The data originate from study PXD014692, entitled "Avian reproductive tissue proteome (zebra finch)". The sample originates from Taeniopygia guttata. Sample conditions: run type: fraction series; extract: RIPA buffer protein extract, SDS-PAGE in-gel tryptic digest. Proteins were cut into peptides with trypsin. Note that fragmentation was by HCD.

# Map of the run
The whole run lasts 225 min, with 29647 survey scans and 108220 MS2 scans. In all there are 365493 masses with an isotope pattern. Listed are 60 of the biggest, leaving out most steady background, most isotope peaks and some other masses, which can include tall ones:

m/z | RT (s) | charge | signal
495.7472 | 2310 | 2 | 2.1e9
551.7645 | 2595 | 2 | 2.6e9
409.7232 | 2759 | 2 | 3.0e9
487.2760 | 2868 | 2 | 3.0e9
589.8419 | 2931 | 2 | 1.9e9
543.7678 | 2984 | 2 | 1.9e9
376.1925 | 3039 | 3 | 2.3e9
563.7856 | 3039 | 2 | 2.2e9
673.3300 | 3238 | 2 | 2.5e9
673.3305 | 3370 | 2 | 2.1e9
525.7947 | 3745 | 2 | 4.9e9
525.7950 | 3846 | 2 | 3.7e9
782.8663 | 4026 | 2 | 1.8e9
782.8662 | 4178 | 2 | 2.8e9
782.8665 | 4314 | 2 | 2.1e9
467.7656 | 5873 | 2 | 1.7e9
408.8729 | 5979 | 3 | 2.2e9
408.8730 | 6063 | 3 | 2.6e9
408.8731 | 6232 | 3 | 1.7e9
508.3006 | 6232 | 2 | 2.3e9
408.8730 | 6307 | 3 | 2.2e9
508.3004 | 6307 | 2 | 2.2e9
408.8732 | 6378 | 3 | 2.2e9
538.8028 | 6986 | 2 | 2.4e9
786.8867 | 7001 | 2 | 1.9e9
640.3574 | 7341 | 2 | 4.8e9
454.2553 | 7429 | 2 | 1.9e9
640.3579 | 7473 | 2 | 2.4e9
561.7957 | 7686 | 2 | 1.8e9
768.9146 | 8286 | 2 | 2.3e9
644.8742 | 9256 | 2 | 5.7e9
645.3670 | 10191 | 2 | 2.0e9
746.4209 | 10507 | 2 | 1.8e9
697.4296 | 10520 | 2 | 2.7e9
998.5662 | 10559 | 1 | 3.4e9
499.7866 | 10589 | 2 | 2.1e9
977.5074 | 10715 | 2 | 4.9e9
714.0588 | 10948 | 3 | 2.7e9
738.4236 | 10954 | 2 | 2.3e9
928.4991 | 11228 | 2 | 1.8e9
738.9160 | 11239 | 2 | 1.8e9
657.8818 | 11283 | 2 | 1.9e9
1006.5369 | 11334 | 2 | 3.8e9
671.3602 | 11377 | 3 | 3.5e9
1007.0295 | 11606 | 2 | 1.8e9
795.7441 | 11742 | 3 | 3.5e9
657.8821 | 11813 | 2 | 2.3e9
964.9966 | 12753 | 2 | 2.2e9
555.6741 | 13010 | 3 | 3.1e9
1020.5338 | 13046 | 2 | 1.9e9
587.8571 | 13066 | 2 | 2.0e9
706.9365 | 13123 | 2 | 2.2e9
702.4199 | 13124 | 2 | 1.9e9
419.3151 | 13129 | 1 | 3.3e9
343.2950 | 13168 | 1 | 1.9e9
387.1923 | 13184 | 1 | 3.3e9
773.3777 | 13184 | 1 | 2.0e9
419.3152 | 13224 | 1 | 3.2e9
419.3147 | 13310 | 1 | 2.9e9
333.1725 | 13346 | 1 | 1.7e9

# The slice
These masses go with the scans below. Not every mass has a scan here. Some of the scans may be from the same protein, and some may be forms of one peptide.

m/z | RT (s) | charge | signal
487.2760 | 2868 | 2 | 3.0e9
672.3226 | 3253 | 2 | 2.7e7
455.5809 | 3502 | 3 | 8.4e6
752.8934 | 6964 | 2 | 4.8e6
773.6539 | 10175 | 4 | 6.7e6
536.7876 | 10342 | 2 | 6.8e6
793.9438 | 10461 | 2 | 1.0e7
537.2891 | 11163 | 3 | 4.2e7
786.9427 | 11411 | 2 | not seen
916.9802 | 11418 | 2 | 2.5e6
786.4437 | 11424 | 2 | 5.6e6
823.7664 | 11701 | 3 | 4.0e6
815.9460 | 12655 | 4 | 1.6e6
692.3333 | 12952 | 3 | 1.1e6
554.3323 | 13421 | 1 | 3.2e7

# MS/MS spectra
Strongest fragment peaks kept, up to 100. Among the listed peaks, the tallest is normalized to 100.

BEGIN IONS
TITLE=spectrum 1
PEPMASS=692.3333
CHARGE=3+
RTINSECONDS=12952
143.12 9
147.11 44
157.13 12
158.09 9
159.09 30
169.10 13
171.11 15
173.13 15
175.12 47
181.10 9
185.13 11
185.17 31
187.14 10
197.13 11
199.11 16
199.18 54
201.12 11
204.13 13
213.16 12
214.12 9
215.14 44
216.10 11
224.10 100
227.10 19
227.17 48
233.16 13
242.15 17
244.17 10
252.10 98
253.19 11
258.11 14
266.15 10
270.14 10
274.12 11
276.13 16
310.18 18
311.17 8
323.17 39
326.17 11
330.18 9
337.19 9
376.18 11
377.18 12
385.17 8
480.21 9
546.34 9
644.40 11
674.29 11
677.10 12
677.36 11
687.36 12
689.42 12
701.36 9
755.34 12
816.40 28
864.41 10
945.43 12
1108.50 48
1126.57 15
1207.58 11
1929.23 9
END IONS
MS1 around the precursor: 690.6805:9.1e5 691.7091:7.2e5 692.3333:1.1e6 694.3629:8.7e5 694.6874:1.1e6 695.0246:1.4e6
Annotated peaks: nothing assigned
Possible sequences: none found

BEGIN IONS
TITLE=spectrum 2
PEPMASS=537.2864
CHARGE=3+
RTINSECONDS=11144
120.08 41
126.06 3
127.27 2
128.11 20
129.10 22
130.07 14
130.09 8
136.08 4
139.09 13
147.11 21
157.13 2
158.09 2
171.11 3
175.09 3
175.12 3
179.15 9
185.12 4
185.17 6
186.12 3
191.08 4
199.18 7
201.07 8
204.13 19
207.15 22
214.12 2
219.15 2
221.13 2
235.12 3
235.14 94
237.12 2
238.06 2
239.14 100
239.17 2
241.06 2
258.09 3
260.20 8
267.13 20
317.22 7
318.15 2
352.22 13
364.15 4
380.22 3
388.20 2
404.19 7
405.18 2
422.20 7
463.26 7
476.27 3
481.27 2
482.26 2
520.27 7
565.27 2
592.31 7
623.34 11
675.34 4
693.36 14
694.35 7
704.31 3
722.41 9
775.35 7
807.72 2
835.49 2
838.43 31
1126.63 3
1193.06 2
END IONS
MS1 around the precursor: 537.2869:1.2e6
Annotated peaks: y1 +K 147.11 | y2 +L 260.20 | y4 +TD 476.27 | y5 +F 623.34 | y6 +V 722.41 | y7 +I 835.49 | b6 704.31 | b7 +A 775.35 | y1-H2O 129.10 | y1-NH3 130.09 | imm F 120.08
Possible sequences:
#1 GTHFNFAIVFTDLK, 0.99

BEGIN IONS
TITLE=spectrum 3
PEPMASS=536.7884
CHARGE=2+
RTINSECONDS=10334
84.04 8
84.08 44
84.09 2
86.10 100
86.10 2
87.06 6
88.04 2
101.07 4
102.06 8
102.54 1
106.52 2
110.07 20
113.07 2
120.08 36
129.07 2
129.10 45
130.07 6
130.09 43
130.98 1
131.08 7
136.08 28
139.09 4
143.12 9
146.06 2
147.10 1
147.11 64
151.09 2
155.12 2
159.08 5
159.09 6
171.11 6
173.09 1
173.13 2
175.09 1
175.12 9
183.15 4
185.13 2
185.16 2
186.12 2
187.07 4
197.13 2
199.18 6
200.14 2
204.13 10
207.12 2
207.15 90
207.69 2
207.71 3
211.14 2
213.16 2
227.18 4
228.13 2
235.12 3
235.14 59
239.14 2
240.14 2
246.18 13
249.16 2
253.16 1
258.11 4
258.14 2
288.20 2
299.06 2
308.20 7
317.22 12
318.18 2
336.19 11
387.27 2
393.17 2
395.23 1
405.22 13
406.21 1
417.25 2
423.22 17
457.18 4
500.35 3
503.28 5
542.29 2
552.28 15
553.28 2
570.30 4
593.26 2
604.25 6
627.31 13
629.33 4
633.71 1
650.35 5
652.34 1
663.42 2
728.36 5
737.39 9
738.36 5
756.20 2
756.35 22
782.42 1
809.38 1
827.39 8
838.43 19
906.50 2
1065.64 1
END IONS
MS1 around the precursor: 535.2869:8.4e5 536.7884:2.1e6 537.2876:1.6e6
Annotated peaks: y1 +K 147.11 | y2 +V 246.18 | y3 +A 317.22 | y5 +EG 503.28 | b5 570.30 | b7 +EG 756.35 | b8 +A 827.39 | y1-H2O 129.10 | y1-NH3 130.09 | b5-H2O 552.28 | b5-NH3 553.28 | b7-H2O 738.36 | b8-H2O 809.38 | a1 101.07 | internal GAV 228.13 | internal EGA 258.11 | imm E-H2O 84.04 | imm K-NH3 84.08 | imm E 102.06
Possible sequences:
#1 QSRTPEGAVK, 0.30

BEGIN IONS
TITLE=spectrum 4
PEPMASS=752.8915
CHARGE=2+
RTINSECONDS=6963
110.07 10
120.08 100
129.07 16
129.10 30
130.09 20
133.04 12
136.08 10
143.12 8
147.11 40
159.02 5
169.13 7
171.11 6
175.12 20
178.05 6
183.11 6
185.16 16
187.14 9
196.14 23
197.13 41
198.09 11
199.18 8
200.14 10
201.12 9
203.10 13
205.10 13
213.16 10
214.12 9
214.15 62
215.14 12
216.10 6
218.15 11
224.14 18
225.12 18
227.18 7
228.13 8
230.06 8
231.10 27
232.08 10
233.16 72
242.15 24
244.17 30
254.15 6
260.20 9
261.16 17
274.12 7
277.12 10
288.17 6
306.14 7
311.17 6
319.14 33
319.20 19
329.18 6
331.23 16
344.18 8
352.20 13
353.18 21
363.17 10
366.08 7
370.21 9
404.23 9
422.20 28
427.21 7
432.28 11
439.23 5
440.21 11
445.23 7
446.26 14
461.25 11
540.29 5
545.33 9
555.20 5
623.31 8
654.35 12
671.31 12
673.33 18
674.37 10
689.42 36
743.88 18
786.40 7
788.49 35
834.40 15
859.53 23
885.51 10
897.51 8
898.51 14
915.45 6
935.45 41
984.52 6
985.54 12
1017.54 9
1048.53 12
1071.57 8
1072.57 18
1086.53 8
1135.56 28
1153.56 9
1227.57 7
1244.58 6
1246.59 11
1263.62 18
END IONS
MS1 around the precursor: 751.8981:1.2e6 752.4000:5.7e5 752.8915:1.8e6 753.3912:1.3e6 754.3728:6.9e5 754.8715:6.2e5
Annotated peaks: y1 +K 147.11 | y2 +L 260.20 | y3 +A 331.23 | y4 +D 446.26 | y5 +V 545.33 | y6 +E 674.37 | y7 +C[Carbamidomethyl] 834.40 | y8 +T 935.45 | y9 +L 1048.53 | y10 +S 1135.56 | y11 +Q 1263.62 | b2 +QI 242.15 | b3 +Q 370.21 | y1-H2O 129.10 | y1-NH3 130.09 | y11-NH3 1246.59 | y11-H2O 2+ 623.31 | b2-H2O 224.14 | b2-NH3 225.12 | b3-H2O 352.20 | b3-NH3 353.18 | b4-H2O 439.23 | b4-NH3 440.21 | b6-NH3 654.35 | b11-H2O 1227.57 | a2 214.15 | parent-H2O 2+ 743.88 | internal IQS-H2O 311.17 | internal IQS 329.18 | imm C(cam) 133.04
Possible sequences:
#1 QIQSLTC[Carbamidomethyl]EVDALK, 0.99

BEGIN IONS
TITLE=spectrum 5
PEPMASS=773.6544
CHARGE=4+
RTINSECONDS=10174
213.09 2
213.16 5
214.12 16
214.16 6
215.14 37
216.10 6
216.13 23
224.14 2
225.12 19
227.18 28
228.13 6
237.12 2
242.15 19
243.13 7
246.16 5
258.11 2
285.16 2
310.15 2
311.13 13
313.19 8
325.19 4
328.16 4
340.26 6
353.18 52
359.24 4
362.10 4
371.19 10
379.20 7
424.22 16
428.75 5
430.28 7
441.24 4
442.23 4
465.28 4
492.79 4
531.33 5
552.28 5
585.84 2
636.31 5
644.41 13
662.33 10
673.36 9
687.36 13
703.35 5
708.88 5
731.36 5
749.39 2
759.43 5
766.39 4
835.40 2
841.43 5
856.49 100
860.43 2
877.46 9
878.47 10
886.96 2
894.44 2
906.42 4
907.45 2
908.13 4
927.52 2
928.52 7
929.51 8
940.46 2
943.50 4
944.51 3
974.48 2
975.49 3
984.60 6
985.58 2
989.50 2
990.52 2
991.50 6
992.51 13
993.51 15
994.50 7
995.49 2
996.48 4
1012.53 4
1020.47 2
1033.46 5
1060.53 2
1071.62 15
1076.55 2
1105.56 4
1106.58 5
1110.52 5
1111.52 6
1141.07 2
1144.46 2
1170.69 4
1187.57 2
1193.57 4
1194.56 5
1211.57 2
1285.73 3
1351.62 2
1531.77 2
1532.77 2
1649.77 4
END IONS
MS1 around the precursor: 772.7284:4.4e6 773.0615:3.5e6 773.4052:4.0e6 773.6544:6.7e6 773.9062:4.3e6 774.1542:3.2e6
Annotated peaks: y3 +ALR 359.24 | y4 +A 430.28 | y5 +T 531.33 | y6 +L 644.41 | y7 +D 759.43 | y8 +P 856.49 | y8 2+ 428.75 | y9 +K 984.60 | y9 2+ 492.79 | y10 +S 1071.62 | y11 +V 1170.69 | y11 2+ 585.84 | y12 +D 1285.73 | y13 2+ +M 708.88 | y14 +D 1531.77 | y14 2+ 766.39 | y16 2+ +QI 886.96 | y17 2+ +I 943.50 | b2 +EL 243.13 | b3 +Q 371.19 | b4 +A 442.23 | b8 940.46 | y16-NH3 2+ 878.47 | b2-H2O 225.12 | b3-H2O 353.18 | b4-H2O 424.22 | b5-H2O 552.28 | b10-H2O 1187.57 | b15-H2O 2+ 894.44 | a2 215.14 | internal PD 213.09 | internal LQ-CO 214.16 | internal SK 216.13 | internal LQ 242.15 | internal QE 258.11 | internal LQA 313.19 | internal QAQ 328.16 | internal DMD 362.10 | internal LQAQ 441.24 | y14 isotope 1532.77
Possible sequences:
#1 ELQAQLQEQHIQIDMDVSKPDLTAALR selected as M+1, 0.95

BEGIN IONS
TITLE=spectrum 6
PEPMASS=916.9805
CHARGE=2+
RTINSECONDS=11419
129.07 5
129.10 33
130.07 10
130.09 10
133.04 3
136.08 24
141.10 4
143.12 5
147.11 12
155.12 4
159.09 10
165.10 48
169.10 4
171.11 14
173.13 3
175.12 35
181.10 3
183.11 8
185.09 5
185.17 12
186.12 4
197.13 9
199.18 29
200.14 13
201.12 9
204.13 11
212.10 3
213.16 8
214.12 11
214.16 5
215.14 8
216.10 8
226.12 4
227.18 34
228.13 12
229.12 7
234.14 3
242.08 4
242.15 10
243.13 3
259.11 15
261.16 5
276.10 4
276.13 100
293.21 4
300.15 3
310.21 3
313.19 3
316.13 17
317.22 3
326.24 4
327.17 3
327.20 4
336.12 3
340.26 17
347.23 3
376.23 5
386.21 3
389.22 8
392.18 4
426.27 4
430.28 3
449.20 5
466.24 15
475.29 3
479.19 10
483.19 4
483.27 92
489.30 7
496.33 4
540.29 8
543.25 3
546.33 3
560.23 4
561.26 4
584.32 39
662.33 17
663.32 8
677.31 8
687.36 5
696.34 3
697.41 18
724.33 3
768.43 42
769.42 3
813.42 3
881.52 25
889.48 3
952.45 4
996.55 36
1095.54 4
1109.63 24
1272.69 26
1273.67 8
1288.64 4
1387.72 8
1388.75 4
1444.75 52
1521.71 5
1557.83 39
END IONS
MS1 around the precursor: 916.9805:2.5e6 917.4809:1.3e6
Annotated peaks: y1 +R 175.12 | y3 +PN 386.21 | y4 +P 483.27 | y5 +T 584.32 | y6 +I 697.41 | y7 +A 768.43 | y8 +I 881.52 | y9 +D 996.55 | y10 +L 1109.63 | y11 +Y 1272.69 | y12 +D 1387.72 | y13 +G 1444.75 | y14 +I 1557.83 | b2 +FQ 276.13 | b3 +I 389.22 | b6 +GDY 724.33 | b8 +LD 952.45 | y4-NH3 466.24 | b2-NH3 259.11 | a6 696.34 | internal IG-CO 143.12 | internal IG 171.11 | internal IT-H2O 197.13 | internal LD-CO 201.12 | internal PN 212.10 | internal QI-CO 214.16 | internal IT 215.14 | internal LD 229.12 | internal QI 242.15 | internal DIA 300.15 | internal GDY 336.12 | internal DYL 392.18 | internal IGDY 449.20 | imm Y 136.08
Possible sequences:
#1 FQIGDYLDIAITPPNR, 0.99

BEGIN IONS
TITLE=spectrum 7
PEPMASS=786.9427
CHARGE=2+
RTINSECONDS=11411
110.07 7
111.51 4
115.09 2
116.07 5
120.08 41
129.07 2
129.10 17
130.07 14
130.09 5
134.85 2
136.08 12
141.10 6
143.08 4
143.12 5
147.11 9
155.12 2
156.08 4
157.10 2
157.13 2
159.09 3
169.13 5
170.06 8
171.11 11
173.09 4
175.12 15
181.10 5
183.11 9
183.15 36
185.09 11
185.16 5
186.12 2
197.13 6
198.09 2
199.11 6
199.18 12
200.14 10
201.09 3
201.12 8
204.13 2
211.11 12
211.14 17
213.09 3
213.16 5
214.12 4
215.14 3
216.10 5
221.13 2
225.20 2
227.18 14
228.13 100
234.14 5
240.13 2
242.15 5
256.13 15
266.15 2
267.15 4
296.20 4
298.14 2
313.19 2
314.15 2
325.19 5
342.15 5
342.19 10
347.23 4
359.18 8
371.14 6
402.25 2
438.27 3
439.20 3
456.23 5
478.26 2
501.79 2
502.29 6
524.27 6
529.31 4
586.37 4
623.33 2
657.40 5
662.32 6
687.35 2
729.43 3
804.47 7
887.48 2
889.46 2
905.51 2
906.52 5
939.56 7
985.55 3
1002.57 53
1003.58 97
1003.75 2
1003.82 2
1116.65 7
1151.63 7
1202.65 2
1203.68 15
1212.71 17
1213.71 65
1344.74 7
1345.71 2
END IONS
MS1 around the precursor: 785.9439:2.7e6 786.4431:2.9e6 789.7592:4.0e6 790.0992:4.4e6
Annotated peaks: y1 +R 175.12 | y3 +NL 402.25 | y5 +AL 586.37 | y6 +A 657.40 | y7 +F 804.47 | y8 +T 905.51 | y9 +P 1002.57 | y9 2+ 501.79 | y11 +PI 1212.71 | b2 +IN 228.13 | b3 +M 359.18 | b4 +P 456.23 | y9-NH3 985.55 | b2-NH3 211.11 | b3-NH3 342.15 | b4-NH3 439.20 | b11-H2O 1151.63 | a2 200.14 | internal MPI 342.19 | imm F 120.08 | y9 2+ isotope 502.29 | y8 isotope 906.52 | y9 isotope 1003.58 | y11 isotope 1213.71
Possible sequences:
#1 INMPIPTFAALNLR selected as M+2, 0.99

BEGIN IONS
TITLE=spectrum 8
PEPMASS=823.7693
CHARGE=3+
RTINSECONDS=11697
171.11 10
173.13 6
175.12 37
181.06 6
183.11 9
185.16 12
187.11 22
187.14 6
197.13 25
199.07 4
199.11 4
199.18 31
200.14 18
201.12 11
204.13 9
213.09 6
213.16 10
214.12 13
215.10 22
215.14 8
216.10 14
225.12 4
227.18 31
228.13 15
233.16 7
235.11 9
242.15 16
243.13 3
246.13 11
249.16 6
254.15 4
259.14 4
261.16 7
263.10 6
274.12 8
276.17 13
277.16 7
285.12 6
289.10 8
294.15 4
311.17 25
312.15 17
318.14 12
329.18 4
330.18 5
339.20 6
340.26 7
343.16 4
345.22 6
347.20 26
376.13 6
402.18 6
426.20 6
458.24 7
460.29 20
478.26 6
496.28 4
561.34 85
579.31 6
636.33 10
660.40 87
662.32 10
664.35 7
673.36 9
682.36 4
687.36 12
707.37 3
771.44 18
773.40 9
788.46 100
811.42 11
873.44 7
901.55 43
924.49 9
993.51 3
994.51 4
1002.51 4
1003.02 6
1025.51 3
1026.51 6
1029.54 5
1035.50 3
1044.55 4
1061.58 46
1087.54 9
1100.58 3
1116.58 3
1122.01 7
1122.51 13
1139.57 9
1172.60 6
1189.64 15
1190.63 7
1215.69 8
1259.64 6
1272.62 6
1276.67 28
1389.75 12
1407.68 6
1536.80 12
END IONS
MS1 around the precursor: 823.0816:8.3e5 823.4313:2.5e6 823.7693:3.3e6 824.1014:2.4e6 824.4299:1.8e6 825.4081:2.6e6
Annotated peaks: y1 +R 175.12 | y2 +T 276.17 | y3 +A 347.20 | b2 +AV 171.11 | b4 +PA 339.20 | y2-NH3 259.14 | y3-NH3 330.18 | b12-H2O 2+ 496.28
Possible sequences:
#1 AVPAAGGGGSRKWPYWIHSAAATR selected as M+2, 0.65

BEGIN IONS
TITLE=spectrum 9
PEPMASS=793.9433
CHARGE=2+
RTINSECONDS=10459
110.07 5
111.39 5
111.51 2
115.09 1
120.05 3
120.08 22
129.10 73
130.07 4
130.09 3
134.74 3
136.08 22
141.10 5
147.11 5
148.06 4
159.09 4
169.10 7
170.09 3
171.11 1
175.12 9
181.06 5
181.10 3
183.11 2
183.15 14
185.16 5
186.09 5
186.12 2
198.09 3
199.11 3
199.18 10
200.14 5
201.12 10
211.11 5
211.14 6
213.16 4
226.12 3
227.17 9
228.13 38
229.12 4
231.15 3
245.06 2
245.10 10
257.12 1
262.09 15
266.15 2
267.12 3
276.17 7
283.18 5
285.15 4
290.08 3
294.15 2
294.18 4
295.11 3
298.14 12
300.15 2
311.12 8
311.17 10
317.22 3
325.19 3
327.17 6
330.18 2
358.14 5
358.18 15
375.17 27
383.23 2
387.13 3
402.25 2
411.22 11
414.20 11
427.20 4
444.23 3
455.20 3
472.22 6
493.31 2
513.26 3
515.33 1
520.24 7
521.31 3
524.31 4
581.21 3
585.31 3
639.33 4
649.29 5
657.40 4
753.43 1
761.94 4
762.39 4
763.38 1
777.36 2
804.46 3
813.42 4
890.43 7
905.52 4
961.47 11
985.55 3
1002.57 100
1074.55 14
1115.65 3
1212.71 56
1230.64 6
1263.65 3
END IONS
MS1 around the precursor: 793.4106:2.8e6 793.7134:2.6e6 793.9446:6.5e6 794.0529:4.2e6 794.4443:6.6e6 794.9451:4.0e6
Annotated peaks: y1 +R 175.12 | y3 +NL 402.25 | y4 +L 515.33 | y6 +AA 657.40 | y7 +F 804.46 | y8 +T 905.52 | y9 +P 1002.57 | y10 +I 1115.65 | y11 +P 1212.71 | b2 +IN 228.13 | b3 +M[Oxidation] 375.17 | b4 +P 472.22 | b5 +I 585.31 | y9-NH3 985.55 | b2-NH3 211.11 | b3-CH4SO 311.17 | b3-NH3 358.14 | b4-NH3 455.20 | b5-CH4SO 521.31 | a2 200.14 | a4 444.23 | parent-CH4SO 2+ 761.94 | imm F 120.08
Possible sequences:
#1 INM[Oxidation]PIPTFAALNLR, 0.99

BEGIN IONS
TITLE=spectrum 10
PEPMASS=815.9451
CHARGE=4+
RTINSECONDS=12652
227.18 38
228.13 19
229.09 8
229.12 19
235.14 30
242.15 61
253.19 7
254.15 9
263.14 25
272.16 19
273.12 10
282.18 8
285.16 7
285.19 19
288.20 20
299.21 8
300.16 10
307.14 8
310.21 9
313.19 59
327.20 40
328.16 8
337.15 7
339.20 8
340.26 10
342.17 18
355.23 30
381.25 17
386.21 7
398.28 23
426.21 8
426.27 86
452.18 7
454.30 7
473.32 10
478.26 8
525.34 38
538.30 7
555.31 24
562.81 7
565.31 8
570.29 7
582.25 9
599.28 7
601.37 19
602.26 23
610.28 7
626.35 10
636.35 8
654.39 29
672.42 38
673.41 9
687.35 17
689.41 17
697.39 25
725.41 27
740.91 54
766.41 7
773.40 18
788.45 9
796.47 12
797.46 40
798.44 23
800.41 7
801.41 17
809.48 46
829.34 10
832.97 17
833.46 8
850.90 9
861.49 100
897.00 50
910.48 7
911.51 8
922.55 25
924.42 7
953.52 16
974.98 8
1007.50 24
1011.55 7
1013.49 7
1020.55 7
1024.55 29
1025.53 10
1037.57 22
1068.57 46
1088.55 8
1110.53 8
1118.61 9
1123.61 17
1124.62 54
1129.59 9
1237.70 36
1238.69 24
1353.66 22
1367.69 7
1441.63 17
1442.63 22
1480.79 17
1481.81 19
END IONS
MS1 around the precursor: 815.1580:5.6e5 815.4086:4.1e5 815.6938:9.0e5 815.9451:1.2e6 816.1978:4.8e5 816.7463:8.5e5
Annotated peaks: nothing assigned
Possible sequences: no confident match

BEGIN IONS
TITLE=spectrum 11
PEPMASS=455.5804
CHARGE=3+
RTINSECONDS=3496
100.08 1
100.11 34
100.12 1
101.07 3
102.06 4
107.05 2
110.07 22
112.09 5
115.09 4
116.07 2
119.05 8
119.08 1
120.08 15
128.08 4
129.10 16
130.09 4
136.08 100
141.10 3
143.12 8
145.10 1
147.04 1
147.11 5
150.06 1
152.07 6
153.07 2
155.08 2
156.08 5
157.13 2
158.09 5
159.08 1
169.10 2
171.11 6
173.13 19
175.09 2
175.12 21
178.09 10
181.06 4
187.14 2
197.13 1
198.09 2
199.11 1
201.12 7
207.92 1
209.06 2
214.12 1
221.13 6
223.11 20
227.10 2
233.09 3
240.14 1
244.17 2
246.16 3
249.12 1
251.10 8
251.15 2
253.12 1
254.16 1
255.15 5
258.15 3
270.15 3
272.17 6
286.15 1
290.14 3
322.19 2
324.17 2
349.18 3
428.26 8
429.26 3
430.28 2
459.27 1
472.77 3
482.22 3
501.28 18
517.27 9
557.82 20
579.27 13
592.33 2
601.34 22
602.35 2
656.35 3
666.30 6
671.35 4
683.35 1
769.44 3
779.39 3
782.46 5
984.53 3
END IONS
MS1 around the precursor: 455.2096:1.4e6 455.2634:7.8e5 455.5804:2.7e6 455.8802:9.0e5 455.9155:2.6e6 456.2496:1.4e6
Annotated peaks: y1 +R 175.12 | y2 +A 246.16 | y5 +PSS 517.27 | y9 2+ 472.77 | y10 2+ +G 501.28 | y11 2+ +L 557.82 | y12 2+ +S 601.34 | b2 +YS 251.10 | y1-NH3 158.09 | y6-NH3 656.35 | y7-NH3 769.44 | y10-NH3 984.53 | y12-H2O 2+ 592.33 | b2-H2O 233.09 | a2 223.11 | internal LG-CO 143.12 | internal SA 159.08 | internal LG 171.11 | internal SL-CO 173.13 | internal SL 201.12 | internal SLG-H2O 240.14 | internal RP 254.16 | internal SLG 258.15 | internal SALR 428.26 | imm R-NH3 112.09 | imm Y 136.08
Possible sequences:
#1 YSLGSALRPSSAR, 0.99

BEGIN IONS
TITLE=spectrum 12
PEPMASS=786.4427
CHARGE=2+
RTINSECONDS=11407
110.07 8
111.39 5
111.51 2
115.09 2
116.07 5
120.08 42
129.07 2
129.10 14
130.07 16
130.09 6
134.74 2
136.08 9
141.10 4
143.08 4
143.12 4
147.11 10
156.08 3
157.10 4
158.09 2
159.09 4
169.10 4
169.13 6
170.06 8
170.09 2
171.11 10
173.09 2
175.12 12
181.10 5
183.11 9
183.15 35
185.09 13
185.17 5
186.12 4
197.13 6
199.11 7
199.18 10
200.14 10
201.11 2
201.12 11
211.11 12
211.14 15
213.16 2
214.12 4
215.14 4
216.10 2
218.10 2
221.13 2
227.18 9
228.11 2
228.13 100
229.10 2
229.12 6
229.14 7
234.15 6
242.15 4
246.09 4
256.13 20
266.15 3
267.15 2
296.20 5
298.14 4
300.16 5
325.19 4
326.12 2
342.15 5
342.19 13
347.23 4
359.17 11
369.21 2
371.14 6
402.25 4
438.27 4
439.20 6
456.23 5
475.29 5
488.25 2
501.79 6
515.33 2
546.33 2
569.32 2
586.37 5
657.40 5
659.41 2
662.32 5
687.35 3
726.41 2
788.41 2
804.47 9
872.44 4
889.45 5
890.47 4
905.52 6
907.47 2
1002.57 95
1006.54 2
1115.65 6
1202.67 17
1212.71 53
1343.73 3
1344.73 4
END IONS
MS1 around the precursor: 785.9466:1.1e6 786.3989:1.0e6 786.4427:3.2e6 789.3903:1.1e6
Annotated peaks: y1 +R 175.12 | y3 +NL 402.25 | y4 +L 515.33 | y5 +A 586.37 | y6 +A 657.40 | y7 +F 804.47 | y8 +T 905.52 | y9 +P 1002.57 | y9 2+ 501.79 | y10 +I 1115.65 | y11 +P 1212.71 | b2 +IN 228.13 | b3 +M 359.17 | b4 +P 456.23 | y1-NH3 158.09 | b2-NH3 211.11 | b3-NH3 342.15 | b4-NH3 439.20 | a2 200.14 | internal AA-CO 115.09 | internal AA 143.08 | internal PT-CO 171.11 | internal PT-H2O 181.10 | internal PI-CO 183.15 | internal PT 199.11 | internal PI 211.14 | internal NM-CO 218.10 | internal NM 246.09 | internal MPI 342.19 | internal PTFAA 488.25 | imm F 120.08
Possible sequences:
#1 INMPIPTFAALNLR selected as M+1, 0.99

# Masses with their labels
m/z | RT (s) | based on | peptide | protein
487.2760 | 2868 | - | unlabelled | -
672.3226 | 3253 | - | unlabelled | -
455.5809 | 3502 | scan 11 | YSLGSALRPSSAR | VIM
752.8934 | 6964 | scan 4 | QIQSLTC[Carbamidomethyl]EVDALK | VIM
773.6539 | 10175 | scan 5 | ELQAQLQEQHIQIDMDVSKPDLTAALR selected as M+1 | VIM
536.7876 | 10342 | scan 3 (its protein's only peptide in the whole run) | QSRTPEGAVK (only a guess) | SPEN, if the peptide is right (rests on one peptide)
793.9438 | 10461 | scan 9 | INM[Oxidation]PIPTFAALNLR | VIM
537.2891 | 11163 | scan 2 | GTHFNFAIVFTDLK | Histone deacetylase complex subunit SAP18 (H0ZMB0)
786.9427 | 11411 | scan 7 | INMPIPTFAALNLR selected as M+2 | VIM
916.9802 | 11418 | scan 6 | FQIGDYLDIAITPPNR | Histone deacetylase complex subunit SAP18 (H0ZMB0)
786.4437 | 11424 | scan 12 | INMPIPTFAALNLR selected as M+1 | VIM
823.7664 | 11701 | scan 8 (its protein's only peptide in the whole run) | AVPAAGGGGSRKWPYWIHSAAATR selected as M+2 (uncertain) | SEPTIN8, if the peptide is right (rests on one peptide)
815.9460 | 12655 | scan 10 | unlabelled | -
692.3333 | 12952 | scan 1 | unlabelled | -
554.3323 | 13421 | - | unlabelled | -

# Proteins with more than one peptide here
- Scans 2 and 6: 2 peptides of Histone deacetylase complex subunit SAP18 (LOC100190742, H0ZMB0). These scans cover residues 98-111 and 141-156 of its 167 residues.
- Scans 4, 5, 7, 9, 11 and 12: 4 peptides of Vimentin (VIM, H0YST2). These scans cover residues 152-164, 356-382, 434-446 and 523-536 of its 578 residues.